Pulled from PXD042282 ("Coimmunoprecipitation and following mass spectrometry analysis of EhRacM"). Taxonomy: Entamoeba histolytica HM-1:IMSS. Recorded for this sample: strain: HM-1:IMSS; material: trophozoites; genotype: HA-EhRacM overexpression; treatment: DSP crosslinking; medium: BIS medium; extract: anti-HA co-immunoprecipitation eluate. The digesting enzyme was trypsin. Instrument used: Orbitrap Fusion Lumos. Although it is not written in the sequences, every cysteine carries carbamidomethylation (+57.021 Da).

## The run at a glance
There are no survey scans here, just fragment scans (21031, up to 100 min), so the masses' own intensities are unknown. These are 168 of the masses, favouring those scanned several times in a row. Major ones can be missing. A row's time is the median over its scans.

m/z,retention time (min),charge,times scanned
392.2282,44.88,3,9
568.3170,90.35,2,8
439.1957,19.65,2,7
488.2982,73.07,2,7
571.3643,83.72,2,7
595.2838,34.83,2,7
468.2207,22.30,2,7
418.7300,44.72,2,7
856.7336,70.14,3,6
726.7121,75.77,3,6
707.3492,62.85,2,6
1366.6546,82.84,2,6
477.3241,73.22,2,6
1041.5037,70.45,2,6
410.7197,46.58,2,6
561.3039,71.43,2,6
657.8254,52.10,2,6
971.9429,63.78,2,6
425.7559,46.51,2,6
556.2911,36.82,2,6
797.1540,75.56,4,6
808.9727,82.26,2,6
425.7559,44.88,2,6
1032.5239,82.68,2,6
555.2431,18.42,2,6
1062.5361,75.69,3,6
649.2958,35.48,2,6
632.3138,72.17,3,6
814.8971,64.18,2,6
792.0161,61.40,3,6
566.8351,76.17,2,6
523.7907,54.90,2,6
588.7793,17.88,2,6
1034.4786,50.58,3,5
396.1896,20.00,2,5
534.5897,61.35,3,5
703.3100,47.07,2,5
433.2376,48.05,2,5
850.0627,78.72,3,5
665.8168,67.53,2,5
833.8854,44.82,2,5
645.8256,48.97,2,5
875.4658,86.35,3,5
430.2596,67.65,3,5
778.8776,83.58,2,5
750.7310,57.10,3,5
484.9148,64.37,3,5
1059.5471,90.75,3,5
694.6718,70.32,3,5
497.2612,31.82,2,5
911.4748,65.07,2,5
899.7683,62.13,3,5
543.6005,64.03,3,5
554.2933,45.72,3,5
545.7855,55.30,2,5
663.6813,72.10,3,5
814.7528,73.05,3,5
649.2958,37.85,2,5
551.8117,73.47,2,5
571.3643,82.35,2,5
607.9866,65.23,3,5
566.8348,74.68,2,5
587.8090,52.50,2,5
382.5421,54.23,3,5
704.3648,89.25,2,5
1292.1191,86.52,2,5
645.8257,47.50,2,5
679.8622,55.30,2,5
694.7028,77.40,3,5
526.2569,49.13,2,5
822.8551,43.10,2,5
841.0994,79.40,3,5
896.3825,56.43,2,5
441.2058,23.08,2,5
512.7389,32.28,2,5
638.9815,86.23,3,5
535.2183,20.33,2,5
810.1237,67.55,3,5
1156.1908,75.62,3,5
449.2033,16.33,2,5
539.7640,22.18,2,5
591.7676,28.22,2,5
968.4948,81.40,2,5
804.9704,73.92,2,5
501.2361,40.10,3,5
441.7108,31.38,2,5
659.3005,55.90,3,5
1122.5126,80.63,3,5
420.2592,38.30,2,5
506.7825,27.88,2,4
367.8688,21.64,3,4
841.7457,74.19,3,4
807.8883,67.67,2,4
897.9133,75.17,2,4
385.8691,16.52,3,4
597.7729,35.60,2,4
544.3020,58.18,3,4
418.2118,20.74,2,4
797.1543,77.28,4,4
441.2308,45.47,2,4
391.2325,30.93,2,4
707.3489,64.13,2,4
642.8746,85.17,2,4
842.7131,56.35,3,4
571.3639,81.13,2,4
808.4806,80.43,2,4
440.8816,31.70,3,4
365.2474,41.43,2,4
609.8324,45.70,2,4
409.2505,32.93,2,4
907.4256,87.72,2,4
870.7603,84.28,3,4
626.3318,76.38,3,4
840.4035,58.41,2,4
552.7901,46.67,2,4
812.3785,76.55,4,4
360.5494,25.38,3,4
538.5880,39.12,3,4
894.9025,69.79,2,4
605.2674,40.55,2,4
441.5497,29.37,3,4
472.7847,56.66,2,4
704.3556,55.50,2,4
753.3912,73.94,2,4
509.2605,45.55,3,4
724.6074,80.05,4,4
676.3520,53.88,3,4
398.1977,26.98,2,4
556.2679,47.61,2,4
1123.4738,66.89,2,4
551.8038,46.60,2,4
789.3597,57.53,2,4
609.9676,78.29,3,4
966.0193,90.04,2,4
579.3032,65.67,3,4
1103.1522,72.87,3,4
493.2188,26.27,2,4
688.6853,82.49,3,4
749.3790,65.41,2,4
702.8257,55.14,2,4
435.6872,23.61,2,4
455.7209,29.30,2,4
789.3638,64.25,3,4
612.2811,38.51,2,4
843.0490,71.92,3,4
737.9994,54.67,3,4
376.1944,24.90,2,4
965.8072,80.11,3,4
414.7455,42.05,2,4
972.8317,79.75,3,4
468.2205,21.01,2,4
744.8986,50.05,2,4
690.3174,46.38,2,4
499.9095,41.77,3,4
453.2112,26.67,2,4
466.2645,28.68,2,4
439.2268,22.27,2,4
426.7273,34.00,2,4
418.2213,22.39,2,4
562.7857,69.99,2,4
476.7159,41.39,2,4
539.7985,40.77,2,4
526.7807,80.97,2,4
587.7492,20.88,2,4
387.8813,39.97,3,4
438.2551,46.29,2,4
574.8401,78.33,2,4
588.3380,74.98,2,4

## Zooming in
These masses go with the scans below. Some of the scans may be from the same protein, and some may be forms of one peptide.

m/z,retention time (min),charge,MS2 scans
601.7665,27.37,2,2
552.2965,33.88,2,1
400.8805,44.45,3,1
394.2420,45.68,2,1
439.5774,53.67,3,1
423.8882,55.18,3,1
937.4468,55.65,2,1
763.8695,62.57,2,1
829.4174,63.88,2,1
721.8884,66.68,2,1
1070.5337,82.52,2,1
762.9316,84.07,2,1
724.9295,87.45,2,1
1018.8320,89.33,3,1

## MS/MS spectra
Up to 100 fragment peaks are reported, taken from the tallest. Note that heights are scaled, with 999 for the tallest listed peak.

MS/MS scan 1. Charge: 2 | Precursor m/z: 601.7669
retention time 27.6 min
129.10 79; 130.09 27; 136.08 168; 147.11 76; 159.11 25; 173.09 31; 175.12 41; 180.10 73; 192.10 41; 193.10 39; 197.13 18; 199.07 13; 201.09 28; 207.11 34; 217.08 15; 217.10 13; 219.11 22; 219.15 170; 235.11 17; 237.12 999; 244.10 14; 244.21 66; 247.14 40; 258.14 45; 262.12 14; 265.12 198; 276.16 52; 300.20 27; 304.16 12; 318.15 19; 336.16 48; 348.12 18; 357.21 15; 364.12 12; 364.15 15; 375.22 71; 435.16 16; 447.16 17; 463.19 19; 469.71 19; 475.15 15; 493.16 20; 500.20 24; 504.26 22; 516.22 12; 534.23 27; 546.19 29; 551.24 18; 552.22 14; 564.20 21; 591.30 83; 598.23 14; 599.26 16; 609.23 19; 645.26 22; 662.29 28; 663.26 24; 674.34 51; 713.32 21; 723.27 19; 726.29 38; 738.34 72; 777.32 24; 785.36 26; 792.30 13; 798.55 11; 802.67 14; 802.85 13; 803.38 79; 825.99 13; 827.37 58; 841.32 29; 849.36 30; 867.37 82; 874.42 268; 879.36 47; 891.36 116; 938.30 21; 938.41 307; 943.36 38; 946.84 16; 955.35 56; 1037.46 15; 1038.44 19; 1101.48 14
Explained peaks: 237.12 [a2], 938.41 [y8], 874.42 [y8-CH4SO], 265.12 [b2], 136.08 [immonium Y], 591.30 [y5], 867.37 [y7], 803.38 [y7-CH4SO], 129.10 [y1-H2O], 147.11 [y1], 738.34 [y6], 375.22 [y3], 276.16 [y2], 674.34 [y6-CH4SO], 336.16 [b3], 258.14 [y2-H2O], 207.11 [internal YA-CO], 173.09 [internal AE-CO], 849.36 [y7-H2O], 201.09 [internal AE], 130.09 [y1-NH3], 504.26 [y4], 318.15 [b3-H2O], 463.19 [internal M[Oxidation]SEV], 469.71 [y8^2+], 348.12 [internal AEM[Oxidation]], 551.24 [y9^2+], 235.11 [internal YA], 435.16 [internal AEM[Oxidation]S], 217.08 [internal SE], 364.15 [internal YAE], 357.21 [y3-H2O], 1101.48 [y9], 199.07 [internal SE-H2O], 364.12 [internal EM[Oxidation]S]
Best hit: TYAEM[Oxidation]SEVEK
How sure: very strong
From: Inosine triphosphate pyrophosphatase, putative (EHI_192100, C4M750)
Probably co-isolated: VFNDQM[Oxidation]M[Oxidation]ER [z=2] - 175.12 [y1], 247.14 [b2], 304.16 [y2], 598.23 [y4], 726.29 [y5], 841.32 [y6], 955.35 [y7]

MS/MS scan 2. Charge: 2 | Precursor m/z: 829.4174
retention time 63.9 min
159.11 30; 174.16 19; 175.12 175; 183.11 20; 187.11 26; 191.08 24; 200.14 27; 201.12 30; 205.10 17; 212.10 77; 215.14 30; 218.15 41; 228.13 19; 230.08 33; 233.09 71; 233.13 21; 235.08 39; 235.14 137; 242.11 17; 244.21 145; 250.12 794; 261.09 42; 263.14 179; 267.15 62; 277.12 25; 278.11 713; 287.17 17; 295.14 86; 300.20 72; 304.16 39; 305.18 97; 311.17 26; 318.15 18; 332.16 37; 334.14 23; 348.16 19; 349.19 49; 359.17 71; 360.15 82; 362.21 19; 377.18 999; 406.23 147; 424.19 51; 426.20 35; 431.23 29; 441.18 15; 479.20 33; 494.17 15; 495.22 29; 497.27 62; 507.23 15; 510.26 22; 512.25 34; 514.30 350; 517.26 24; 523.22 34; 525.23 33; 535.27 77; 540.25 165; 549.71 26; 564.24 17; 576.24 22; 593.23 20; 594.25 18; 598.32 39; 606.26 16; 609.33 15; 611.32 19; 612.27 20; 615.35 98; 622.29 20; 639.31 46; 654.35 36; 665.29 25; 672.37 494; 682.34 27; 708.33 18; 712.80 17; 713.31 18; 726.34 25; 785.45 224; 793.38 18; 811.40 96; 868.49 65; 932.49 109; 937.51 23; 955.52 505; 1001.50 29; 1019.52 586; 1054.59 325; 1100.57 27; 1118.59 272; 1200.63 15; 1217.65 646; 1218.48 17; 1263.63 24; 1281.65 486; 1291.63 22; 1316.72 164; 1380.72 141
Explained peaks: 377.18 [b3], 250.12 [a2], 278.11 [b2], 1217.65 [y11-CH4SO], 1019.52 [y9], 955.52 [y9-CH4SO], 672.37 [y6], 1281.65 [y11], 514.30 [y4], 1054.59 [y10-CH4SO], 1118.59 [y10], 785.45 [y7], 263.14 [internal YV], 175.12 [y1], 540.25 [b4], 1316.72 [y12-CH4SO], 1380.72 [y12], 235.14 [internal YV-CO], 932.49 [y8], 615.35 [y5], 360.15 [b3-NH3], 359.17 [b3-H2O], 868.49 [y8-CH4SO], 497.27 [y4-NH3], 349.19 [a3], 639.31 [b5], 261.09 [b2-NH3], 235.08 [internal SM[Oxidation]], 598.32 [y5-NH3], 304.16 [y2], 654.35 [y6-H2O], 426.20 [internal YVY], 523.22 [b4-NH3], 512.25 [a4], 159.11 [internal VS-CO], 1001.50 [y9-H2O], 1100.57 [y10-H2O], 187.11 [internal VS], 726.34 [b6], 1263.63 [y11-H2O], 334.14 [internal VSM[Oxidation]], 510.26 [y9^2+], 622.29 [b5-NH3], 348.16 [internal SM[Oxidation]I], 362.21 [internal VYV], 611.32 [a5], 708.33 [b6-H2O], 318.15 [internal M[Oxidation]IG]
Best hit: NYVYVSM[Oxidation]IGTPLER
How sure: very strong
From: Vacuolar protein sorting 26 (EHI_162540, C4MAP0)

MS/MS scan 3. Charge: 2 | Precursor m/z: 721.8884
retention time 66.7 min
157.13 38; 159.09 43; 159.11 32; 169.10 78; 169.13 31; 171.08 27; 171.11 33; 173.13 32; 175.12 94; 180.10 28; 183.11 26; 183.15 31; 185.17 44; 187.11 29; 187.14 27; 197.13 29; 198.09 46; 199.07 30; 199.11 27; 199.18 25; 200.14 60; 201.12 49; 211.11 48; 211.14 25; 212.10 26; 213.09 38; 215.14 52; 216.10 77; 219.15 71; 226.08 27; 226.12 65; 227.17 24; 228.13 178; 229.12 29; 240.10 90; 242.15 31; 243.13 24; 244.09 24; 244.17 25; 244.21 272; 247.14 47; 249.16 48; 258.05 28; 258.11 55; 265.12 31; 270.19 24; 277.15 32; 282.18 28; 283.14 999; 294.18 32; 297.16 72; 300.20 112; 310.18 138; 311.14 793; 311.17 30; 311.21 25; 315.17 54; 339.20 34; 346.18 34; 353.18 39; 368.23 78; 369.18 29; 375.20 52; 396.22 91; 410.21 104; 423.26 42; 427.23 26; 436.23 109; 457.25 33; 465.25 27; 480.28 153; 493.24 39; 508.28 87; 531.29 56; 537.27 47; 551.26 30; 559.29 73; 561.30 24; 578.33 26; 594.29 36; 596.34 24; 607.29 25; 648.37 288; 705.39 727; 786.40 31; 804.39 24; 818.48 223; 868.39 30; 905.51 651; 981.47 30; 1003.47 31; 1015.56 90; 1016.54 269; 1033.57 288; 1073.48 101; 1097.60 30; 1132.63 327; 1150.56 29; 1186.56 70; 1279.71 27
Explained peaks: 283.14 [a2], 311.14 [b2], 705.39 [y7], 905.51 [y9], 1132.63 [y11], 648.37 [y6], 1033.57 [y10], 1016.54 [y10-NH3], 818.48 [y8], 228.13 [internal VQ], 480.28 [y4], 310.18 [y2], 410.21 [b3], 1015.56 [y10-H2O], 508.28 [y10-H2O^2+], 169.10 [internal PA], 216.10 [internal QS], 297.16 [internal VQS-H2O], 219.15 [internal FV-CO], 226.12 [internal GPA], 200.14 [internal VQ-CO], 315.17 [internal VQS], 375.20 [internal FVQ], 201.12 [internal SI], 249.16 [internal LY-CO], 247.14 [internal FV], 198.09 [internal QS-H2O], 423.26 [y3], 339.20 [internal IGPA], 171.11 [internal IG], 277.15 [internal LY], 173.13 [internal SI-CO], 242.15 [internal AGL], 1279.71 [y12], 183.11 [internal SI-H2O], 607.29 [b5-H2O]
Best hit: YFVQSIGPAGLYK
How sure: very strong
From: Inosine triphosphate pyrophosphatase, putative (EHI_192100, C4M750)

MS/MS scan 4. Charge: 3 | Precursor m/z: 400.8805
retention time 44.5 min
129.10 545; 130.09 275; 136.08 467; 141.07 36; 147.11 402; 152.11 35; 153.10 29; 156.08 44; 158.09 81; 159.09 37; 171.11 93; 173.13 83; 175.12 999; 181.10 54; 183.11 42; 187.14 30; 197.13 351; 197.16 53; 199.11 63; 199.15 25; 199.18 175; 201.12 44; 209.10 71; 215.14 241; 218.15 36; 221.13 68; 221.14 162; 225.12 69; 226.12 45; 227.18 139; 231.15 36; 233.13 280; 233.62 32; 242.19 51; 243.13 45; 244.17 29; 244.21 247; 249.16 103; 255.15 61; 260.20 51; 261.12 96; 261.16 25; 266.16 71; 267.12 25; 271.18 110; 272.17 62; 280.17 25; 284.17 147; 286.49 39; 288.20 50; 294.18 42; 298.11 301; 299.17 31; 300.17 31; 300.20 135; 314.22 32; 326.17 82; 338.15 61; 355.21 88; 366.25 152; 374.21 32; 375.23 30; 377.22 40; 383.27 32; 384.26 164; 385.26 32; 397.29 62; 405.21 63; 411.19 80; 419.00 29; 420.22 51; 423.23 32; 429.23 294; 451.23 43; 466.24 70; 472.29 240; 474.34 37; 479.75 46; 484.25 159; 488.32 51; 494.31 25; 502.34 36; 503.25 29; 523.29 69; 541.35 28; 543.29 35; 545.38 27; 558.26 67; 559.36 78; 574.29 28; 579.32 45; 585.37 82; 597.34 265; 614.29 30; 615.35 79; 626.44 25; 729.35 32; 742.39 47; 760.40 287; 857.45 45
Explained peaks: 129.10 [y1-H2O], 136.08 [immonium Y], 147.11 [y1], 429.23 [y7^2+], 760.40 [y6], 130.09 [y1-NH3], 597.34 [y5], 215.14 [a2], 484.25 [y4], 284.17 [y2], 355.21 [y3], 326.17 [b3-H2O], 266.16 [y2-H2O], 466.24 [y4-H2O], 225.12 [b2-H2O], 338.15 [internal EAH], 420.22 [y7-H2O^2+], 742.39 [y6-H2O], 479.75 [y8^2+], 579.32 [y5-H2O], 857.45 [y7], 243.13 [b2], 451.23 [internal LEAH], 286.49 [y7^3+], 374.21 [internal PYL], 233.62 [y4-H2O^2+], 299.17 [y5^2+], 503.25 [internal PYLE], 574.29 [internal PYLEA]
Best hit: ELTPYLEAHK
How sure: very strong
From: Vacuolar protein sorting 26 (EHI_162540, C4MAP0)

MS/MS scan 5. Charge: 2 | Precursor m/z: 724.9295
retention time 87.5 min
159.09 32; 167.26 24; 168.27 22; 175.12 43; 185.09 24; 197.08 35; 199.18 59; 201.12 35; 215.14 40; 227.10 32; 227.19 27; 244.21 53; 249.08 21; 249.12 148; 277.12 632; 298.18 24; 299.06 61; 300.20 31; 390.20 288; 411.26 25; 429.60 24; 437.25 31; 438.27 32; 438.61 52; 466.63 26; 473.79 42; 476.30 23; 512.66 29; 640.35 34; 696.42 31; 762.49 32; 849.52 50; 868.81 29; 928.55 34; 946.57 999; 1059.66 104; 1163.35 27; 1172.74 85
Explained peaks: 946.57 [y8], 277.12 [b2], 390.20 [b3], 249.12 [a2], 1059.66 [y9], 1172.74 [y10], 849.52 [y7], 175.12 [y1], 473.79 [y8^2+], 201.12 [internal SL], 928.55 [y8-H2O], 762.49 [y6], 437.25 [y3], 411.26 [internal LIPS], 185.09 [internal PS], 298.18 [internal IPS]
Best hit: FELIPSLIVVYR
How sure: very strong
From: Vacuolar protein sorting 26 (EHI_162540, C4MAP0)

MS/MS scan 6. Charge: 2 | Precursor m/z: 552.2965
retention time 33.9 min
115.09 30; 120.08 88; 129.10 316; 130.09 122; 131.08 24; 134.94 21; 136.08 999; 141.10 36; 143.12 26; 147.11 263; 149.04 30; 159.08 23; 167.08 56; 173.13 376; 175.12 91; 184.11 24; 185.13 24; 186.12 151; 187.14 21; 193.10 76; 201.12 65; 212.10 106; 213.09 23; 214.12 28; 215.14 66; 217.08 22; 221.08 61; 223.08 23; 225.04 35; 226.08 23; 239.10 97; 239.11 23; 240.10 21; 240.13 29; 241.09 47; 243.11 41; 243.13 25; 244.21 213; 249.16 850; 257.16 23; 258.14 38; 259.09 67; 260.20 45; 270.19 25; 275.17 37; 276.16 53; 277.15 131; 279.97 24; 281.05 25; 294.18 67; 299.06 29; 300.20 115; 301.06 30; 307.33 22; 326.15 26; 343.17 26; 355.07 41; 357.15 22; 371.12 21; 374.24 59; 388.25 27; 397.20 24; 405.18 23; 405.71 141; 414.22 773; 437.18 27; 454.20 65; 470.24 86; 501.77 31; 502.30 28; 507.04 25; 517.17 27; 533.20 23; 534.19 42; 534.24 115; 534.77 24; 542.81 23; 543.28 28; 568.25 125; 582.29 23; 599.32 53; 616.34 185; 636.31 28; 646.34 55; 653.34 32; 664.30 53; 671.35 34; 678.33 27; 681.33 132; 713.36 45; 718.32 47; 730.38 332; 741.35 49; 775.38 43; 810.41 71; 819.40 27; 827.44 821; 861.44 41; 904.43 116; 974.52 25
Explained peaks: 136.08 [immonium Y], 249.16 [a2], 827.44 [y7], 414.22 [y7^2+], 730.38 [y6], 129.10 [y1-H2O], 147.11 [y1], 616.34 [y5], 405.71 [y7-NH3^2+], 681.33 [internal PNNQNI], 277.15 [b2], 568.25 [internal PNNQN], 130.09 [y1-NH3], 212.10 [internal PN], 470.24 [b4-H2O], 810.41 [y7-NH3], 454.20 [internal PNNQ], 374.24 [y3], 260.20 [y2], 713.36 [y6-NH3], 243.11 [internal NQ], 502.30 [y4], 326.15 [internal PNN], 184.11 [internal PN-CO], 357.15 [internal NNQ]
Best hit: YLPNNQNIK
How sure: very strong
From: Vacuolar protein sorting 26 (EHI_162540, C4MAP0)

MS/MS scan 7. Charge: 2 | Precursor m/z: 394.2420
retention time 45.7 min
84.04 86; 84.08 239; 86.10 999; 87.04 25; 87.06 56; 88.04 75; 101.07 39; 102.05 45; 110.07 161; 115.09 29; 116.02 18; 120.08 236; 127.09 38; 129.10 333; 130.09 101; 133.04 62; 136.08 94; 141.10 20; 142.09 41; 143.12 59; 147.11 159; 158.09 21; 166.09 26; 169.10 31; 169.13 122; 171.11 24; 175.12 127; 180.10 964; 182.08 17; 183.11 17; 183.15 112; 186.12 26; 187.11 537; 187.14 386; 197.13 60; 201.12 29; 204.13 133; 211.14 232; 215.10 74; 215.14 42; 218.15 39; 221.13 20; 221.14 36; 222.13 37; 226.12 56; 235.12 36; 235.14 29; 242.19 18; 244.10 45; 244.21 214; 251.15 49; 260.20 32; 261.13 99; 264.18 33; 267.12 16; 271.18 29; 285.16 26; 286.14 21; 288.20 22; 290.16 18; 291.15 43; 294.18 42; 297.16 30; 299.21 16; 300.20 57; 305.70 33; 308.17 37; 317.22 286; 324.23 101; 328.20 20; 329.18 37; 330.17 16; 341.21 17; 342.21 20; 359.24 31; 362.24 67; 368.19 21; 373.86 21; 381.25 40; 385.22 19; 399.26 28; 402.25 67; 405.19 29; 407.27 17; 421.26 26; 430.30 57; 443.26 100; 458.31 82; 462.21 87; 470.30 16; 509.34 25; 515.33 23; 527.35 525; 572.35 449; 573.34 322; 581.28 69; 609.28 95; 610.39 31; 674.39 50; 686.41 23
Explained peaks: 86.10 [immonium L/I], 187.11 [y2-NH3], 527.35 [y5], 129.10 [y1-H2O], 317.22 [y3], 84.08 [immonium K-NH3], 147.11 [y1], 204.13 [y2], 130.09 [y1-NH3], 324.23 [internal PLL], 261.13 [b2], 362.24 [precursor-CH4SO^2+], 197.13 [b2-CH4SO], 430.30 [y4], 674.39 [y6], 294.18 [b3-CH4SO], 381.25 [internal PLLG], 264.18 [y5^2+], 610.39 [y6-CH4SO], 186.12 [y2-H2O], 407.27 [b4-CH4SO], 299.21 [y3-H2O]
Best hit: LM[Oxidation]PLLGK
How sure: very strong
From: Uncharacterized protein (EHI_064590, B1N382)

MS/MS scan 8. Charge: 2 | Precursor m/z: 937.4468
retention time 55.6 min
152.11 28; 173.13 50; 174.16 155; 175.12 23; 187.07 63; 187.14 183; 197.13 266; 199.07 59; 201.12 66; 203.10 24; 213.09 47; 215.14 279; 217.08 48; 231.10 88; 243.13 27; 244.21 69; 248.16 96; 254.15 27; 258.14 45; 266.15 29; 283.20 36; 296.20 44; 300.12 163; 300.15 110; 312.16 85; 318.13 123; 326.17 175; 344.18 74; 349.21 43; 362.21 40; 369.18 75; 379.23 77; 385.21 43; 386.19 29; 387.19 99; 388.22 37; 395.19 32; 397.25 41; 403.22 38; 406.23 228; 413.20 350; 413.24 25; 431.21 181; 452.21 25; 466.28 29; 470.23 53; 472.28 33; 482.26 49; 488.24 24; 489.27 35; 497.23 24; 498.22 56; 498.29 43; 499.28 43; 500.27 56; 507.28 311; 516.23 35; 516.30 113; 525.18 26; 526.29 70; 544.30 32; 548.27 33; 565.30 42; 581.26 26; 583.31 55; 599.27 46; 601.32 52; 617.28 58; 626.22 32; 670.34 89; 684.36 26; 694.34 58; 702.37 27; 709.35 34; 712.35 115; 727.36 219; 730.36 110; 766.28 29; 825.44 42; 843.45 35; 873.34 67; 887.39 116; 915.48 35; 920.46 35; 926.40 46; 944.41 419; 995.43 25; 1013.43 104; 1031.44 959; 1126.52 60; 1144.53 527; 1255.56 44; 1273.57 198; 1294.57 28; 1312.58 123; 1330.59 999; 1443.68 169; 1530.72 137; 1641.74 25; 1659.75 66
Explained peaks: 1330.59 [y13], 1031.44 [y10], 1144.53 [y11], 944.41 [y9], 413.20 [b4-H2O], 507.28 [y5], 215.14 [b2], 197.13 [b2-H2O], 406.23 [y4], 727.36 [y7], 1273.57 [y12], 187.14 [a2], 431.21 [b4], 326.17 [b3-H2O], 1443.68 [y14], 300.12 [internal TES-H2O], 1530.72 [y15], 1312.58 [y13-H2O], 318.13 [internal TES], 887.39 [y8], 712.35 [b7-H2O], 516.30 [a5], 730.36 [b7], 300.15 [internal LGE], 1013.43 [y10-H2O], 387.19 [internal ESLG], 248.16 [y2], 670.34 [y6], 231.10 [internal TE], 344.18 [b3], 526.29 [b5-H2O], 201.12 [internal SL], 1659.75 [y16], 187.07 [internal GE], 1126.52 [y11-H2O], 199.07 [internal ES-H2O], 583.31 [b6-H2O], 601.32 [b6], 173.13 [internal SL-CO], 217.08 [internal ES], 213.09 [internal TE-H2O], 926.40 [y9-H2O], 258.14 [internal SLG], 1255.56 [y12-H2O], 349.21 [y3], 825.44 [b8-H2O], 403.22 [a4], 388.22 [y4-H2O], 516.23 [y10^2+], 489.27 [y5-H2O], 843.45 [b8], 709.35 [y7-H2O], 544.30 [b5], 243.13 [internal EI], 702.37 [a7], 1641.74 [y16-H2O], 413.24 [internal LGEI], 203.10 [internal TT]
Best hit: LTESLGEISGCGYTGTTK
How sure: very strong
From: Vacuolar protein sorting 26 (EHI_162540, C4MAP0)

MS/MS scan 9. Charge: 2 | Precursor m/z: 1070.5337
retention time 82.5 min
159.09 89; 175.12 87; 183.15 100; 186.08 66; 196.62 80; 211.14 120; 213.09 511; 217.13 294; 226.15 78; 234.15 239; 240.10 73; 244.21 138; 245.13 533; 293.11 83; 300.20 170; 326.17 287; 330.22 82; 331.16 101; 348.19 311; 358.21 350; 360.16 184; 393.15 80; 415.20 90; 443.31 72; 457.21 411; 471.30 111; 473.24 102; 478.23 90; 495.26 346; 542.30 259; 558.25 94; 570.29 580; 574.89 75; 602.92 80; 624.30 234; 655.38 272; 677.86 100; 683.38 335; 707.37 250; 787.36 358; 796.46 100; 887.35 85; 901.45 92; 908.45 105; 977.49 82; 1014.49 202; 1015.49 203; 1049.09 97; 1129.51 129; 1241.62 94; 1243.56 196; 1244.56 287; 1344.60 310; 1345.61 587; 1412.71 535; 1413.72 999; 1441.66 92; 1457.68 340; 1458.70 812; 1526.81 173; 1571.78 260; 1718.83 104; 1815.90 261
Explained peaks: 570.29 [b5], 457.21 [internal PDPF], 787.36 [y6], 358.21 [internal PFI], 495.26 [y4], 1457.68 [y12], 683.38 [b6], 348.19 [y3], 1344.60 [y11], 1244.56 [y10 isotope], 326.17 [b3], 655.38 [a6], 542.30 [a5], 234.15 [y2], 624.30 [y5], 1015.49 [y8 isotope], 1014.49 [y8], 1243.56 [y10], 360.16 [internal DPF], 1129.51 [y9], 211.14 [b2], 471.30 [internal PFII], 473.24 [internal DPFI], 331.16 [y3-NH3], 183.15 [a2], 796.46 [b7], 478.23 [y4-NH3]
Best hit: IPDPFIITNDNIYEFNSK
How sure: very strong
From: Uncharacterized protein (EHI_064590, B1N382)

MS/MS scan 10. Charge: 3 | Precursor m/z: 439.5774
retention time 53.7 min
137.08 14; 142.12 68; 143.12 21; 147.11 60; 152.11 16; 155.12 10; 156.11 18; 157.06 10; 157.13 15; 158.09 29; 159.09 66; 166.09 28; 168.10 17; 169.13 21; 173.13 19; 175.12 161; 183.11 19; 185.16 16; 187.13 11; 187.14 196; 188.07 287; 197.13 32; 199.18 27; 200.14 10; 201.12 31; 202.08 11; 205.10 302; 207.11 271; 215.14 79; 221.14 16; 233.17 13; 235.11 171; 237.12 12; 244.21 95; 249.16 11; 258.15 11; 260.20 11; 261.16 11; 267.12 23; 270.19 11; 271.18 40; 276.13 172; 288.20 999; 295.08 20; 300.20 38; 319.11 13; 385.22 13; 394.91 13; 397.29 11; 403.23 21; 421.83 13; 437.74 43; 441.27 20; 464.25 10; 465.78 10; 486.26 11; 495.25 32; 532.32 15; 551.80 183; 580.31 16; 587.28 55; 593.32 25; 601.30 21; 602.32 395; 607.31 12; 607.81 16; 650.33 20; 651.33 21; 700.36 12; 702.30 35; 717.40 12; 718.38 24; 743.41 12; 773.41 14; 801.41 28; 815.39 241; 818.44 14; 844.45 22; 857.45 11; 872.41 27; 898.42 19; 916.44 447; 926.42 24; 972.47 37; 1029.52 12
Explained peaks: 288.20 [y2], 602.32 [y10^2+], 187.14 [a2], 551.80 [y9^2+], 175.12 [y1], 215.14 [b2], 437.74 [y7^2+], 271.18 [y2-NH3], 972.47 [y8-NH3], 495.25 [y8^2+], 197.13 [b2-H2O], 201.12 [internal SI], 158.09 [y1-NH3], 801.41 [b7], 593.32 [y10-H2O^2+], 718.38 [y6], 403.23 [y3], 183.11 [internal SI-H2O], 173.13 [internal SI-CO], 773.41 [a7], 385.22 [y3-H2O], 1029.52 [b9], 700.36 [y6-H2O], 486.26 [internal TLDR], 270.19 [y2-H2O], 857.45 [y7-NH3]
Best hit: ITLDRDSIDIR
How sure: very strong
From: Uncharacterized protein (EHI_064590, B1N382)

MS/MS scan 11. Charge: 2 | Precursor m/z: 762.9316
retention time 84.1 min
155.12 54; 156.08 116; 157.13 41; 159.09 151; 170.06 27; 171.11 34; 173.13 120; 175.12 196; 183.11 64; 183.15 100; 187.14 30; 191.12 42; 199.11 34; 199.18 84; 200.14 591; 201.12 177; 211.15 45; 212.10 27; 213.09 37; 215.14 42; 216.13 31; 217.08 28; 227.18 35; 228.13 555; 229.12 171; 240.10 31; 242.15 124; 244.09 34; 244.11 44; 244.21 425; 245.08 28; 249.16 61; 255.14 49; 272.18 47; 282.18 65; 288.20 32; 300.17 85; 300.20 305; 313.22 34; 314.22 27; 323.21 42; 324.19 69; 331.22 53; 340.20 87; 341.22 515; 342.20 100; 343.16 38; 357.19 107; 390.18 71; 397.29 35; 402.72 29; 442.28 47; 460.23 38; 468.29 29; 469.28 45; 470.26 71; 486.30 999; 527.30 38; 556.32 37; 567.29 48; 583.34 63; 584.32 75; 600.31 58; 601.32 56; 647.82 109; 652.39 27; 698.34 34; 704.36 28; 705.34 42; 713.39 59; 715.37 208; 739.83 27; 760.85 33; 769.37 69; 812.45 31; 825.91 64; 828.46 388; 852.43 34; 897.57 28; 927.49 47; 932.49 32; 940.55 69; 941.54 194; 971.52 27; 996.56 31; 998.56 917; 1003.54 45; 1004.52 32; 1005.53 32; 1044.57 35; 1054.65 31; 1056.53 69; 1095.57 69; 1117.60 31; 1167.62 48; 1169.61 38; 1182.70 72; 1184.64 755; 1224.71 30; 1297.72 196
Explained peaks: 486.30 [y4], 998.56 [y9], 1184.64 [y10], 200.14 [a2], 228.13 [b2], 341.22 [b3], 828.46 [y7], 715.37 [y6], 1297.72 [y11], 175.12 [y1], 941.54 [y8], 159.09 [immonium W], 357.19 [internal LWG], 300.17 [internal LW], 199.18 [internal LL-CO], 584.32 [b5], 324.19 [b3-NH3], 567.29 [b5-NH3], 1167.62 [y10-NH3], 272.18 [internal LW-CO], 469.28 [y4-NH3], 244.11 [internal WG], 215.14 [internal TI], 323.21 [b3-H2O], 527.30 [b4], 343.16 [internal IND], 213.09 [internal DP], 556.32 [a5], 227.18 [internal LL], 199.11 [internal PT], 698.34 [y6-NH3], 313.22 [a3], 171.11 [internal GI], 288.20 [y2], 187.14 [internal TI-CO], 468.29 [y4-H2O]
Best hit: NLLWGIINDPTIR
How sure: very strong
From: ADP-ribosylation factor, putative (EHI_134840, A0A8U0WPV7)

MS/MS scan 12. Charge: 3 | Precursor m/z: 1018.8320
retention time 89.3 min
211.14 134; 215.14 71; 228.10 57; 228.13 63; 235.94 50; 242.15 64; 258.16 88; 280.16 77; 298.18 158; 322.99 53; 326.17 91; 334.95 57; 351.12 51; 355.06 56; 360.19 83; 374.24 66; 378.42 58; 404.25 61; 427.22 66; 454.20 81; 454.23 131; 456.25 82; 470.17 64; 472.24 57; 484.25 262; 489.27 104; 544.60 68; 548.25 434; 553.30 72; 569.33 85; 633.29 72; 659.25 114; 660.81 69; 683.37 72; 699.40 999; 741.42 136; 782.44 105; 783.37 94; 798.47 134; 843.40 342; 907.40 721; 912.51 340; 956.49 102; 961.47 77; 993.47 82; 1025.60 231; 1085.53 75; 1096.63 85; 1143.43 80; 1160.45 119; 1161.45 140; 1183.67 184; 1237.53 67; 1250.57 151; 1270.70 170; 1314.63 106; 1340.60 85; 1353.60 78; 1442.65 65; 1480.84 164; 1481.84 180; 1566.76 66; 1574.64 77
Explained peaks: 699.40 [y6], 912.51 [y8], 1025.60 [y9], 1183.67 [y11], 1481.84 [y14 isotope], 1270.70 [y12], 1480.84 [y14], 298.18 [internal PLS], 1161.45 [b10 isotope], 798.47 [y7], 1160.45 [b10], 659.25 [b5], 489.27 [y4], 326.17 [internal VEP], 569.33 [internal PLSSAL], 1096.63 [y10], 456.25 [internal LDQV], 1143.43 [b10-NH3], 280.16 [internal PLS-H2O], 1574.64 [b13], 553.30 [internal PLDQV], 374.24 [y3], 427.22 [internal EPLS], 472.24 [y4-NH3]
Best hit: M[Oxidation]FSNYSLADDWVEPLSSALNVPLDQVK
How sure: strong
From: Vacuolar protein sorting 26 (EHI_162540, C4MAP0)

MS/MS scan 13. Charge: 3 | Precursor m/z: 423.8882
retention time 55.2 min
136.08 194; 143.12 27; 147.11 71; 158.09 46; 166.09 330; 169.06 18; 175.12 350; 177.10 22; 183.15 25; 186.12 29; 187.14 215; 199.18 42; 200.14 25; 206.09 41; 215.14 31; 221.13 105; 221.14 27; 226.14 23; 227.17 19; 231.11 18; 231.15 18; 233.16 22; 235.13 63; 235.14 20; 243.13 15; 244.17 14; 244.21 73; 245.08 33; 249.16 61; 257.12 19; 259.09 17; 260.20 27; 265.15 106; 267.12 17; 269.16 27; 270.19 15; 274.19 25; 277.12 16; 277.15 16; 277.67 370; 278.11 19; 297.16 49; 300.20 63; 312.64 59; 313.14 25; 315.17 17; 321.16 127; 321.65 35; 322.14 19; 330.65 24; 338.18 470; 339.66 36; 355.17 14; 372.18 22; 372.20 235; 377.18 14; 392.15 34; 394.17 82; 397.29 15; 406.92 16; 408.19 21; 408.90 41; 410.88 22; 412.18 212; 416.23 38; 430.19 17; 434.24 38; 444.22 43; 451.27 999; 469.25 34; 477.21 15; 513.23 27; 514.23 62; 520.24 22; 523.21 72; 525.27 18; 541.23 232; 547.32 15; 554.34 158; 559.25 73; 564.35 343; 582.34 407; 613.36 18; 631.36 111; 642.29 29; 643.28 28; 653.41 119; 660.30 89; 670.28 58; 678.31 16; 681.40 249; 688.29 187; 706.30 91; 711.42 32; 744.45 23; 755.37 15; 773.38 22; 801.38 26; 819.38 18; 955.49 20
Explained peaks: 451.27 [y3], 338.18 [y2], 175.12 [y1], 564.35 [y4], 541.23 [b5-H2O], 412.18 [b4-H2O], 136.08 [immonium Y], 688.29 [b6-H2O], 321.16 [y2-NH3], 706.30 [b6], 249.16 [internal LY-CO], 297.16 [b3-H2O], 158.09 [y1-NH3], 199.18 [internal LL-CO], 434.24 [y3-NH3], 392.15 [internal DEF], 245.08 [internal DE], 711.42 [y5], 186.12 [internal GK], 801.38 [b7-H2O], 226.14 [y3^2+], 520.24 [internal KDEF], 955.49 [y7], 227.17 [internal LL], 819.38 [b7], 169.06 [b2-H2O], 430.19 [b4], 315.17 [b3], 678.31 [a6], 277.15 [internal LY], 277.12 [internal EF], 547.32 [y4-NH3]
Best hit: EGKDEFLLYR
How sure: very strong
From: Vacuolar protein sorting 26 (EHI_162540, C4MAP0)

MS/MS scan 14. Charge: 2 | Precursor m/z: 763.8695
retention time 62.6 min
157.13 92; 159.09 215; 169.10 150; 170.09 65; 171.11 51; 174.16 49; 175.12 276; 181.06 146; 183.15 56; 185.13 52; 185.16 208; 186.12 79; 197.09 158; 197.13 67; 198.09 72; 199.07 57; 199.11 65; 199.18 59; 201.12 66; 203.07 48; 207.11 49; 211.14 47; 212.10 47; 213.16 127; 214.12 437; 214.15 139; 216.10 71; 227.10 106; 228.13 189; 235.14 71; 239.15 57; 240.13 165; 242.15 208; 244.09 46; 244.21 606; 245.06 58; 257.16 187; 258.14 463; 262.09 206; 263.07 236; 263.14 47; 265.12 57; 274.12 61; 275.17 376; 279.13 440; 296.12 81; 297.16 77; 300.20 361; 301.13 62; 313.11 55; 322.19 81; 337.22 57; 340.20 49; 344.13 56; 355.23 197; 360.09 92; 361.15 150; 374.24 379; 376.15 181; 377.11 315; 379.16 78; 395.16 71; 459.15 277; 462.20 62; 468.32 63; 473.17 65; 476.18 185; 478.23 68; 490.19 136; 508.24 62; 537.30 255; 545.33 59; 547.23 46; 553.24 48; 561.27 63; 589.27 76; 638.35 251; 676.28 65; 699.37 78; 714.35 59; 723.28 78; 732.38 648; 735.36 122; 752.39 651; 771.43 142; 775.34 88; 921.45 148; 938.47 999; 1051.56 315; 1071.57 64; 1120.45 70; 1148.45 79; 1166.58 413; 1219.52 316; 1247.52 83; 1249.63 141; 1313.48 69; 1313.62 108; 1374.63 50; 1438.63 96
Explained peaks: 938.47 [y7], 752.39 [y6], 258.14 [y2-NH3], 214.12 [b2], 1166.58 [y9], 374.24 [y3], 275.17 [y2], 1051.56 [y8], 377.11 [internal NM[Oxidation]D], 459.15 [b4-NH3], 537.30 [y4], 638.35 [y5], 263.07 [internal M[Oxidation]D], 159.09 [immonium W], 262.09 [internal NM[Oxidation]], 228.13 [internal VQ], 257.16 [y2-H2O], 476.18 [b4], 376.15 [internal M[Oxidation]DL], 197.09 [b2-NH3], 361.15 [b3], 921.45 [y7-NH3], 490.19 [internal NM[Oxidation]DL], 735.36 [y6-NH3], 1313.62 [y10], 775.34 [b6], 186.12 [a2], 379.16 [internal NTY], 297.16 [b3-CH4SO], 589.27 [b5], 198.09 [internal NT-H2O], 235.14 [internal YV-CO], 216.10 [internal NT], 478.23 [internal NTYV], 561.27 [a5], 301.13 [internal WN], 265.12 [internal TY], 344.13 [b3-NH3], 263.14 [internal YV]
Best hit: VNM[Oxidation]DLWNTYVQK
How sure: very strong
From: Vacuolar protein sorting 26 (EHI_162540, C4MAP0)

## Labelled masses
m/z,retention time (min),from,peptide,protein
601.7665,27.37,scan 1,TYAEM[Oxidation]SEVEK,"Inosine triphosphate pyrophosphatase, putative (C4M750)"
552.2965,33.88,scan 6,YLPNNQNIK,Vacuolar protein sorting 26 (C4MAP0)
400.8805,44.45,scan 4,ELTPYLEAHK,Vacuolar protein sorting 26 (C4MAP0)
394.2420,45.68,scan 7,LM[Oxidation]PLLGK,Uncharacterized protein (B1N382)
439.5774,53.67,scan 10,ITLDRDSIDIR,Uncharacterized protein (B1N382)
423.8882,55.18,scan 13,EGKDEFLLYR,Vacuolar protein sorting 26 (C4MAP0)
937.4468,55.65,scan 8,LTESLGEISGCGYTGTTK,Vacuolar protein sorting 26 (C4MAP0)
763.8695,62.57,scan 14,VNM[Oxidation]DLWNTYVQK,Vacuolar protein sorting 26 (C4MAP0)
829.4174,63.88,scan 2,NYVYVSM[Oxidation]IGTPLER,Vacuolar protein sorting 26 (C4MAP0)
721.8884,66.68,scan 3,YFVQSIGPAGLYK,"Inosine triphosphate pyrophosphatase, putative (C4M750)"
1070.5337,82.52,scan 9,IPDPFIITNDNIYEFNSK,Uncharacterized protein (B1N382)
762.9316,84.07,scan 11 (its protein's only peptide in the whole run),NLLWGIINDPTIR,"ADP-ribosylation factor, putative (A0A8U0WPV7) (rests on one peptide)"
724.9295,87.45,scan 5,FELIPSLIVVYR,Vacuolar protein sorting 26 (C4MAP0)
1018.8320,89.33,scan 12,M[Oxidation]FSNYSLADDWVEPLSSALNVPLDQVK,Vacuolar protein sorting 26 (C4MAP0)

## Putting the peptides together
- Scans 1 and 3: 2 peptides of Inosine triphosphate pyrophosphatase, putative (EHI_192100, C4M750). These scans cover residues 82-94 and 154-163 of its 188 residues.
- Scans 2, 4, 5, 6, 8, 12, 13 and 14: 8 peptides of Vacuolar protein sorting 26 (EHI_162540, C4MAP0). These scans cover residues 1-27, 44-52, 150-159, 277-304, 319-330, 334-347 and 428-439 of its 471 residues.
- Scans 7, 9 and 10: 3 peptides of Uncharacterized protein (EHI_064590, B1N382). These scans cover residues 7-24, 73-83 and 101-107 of its 139 residues.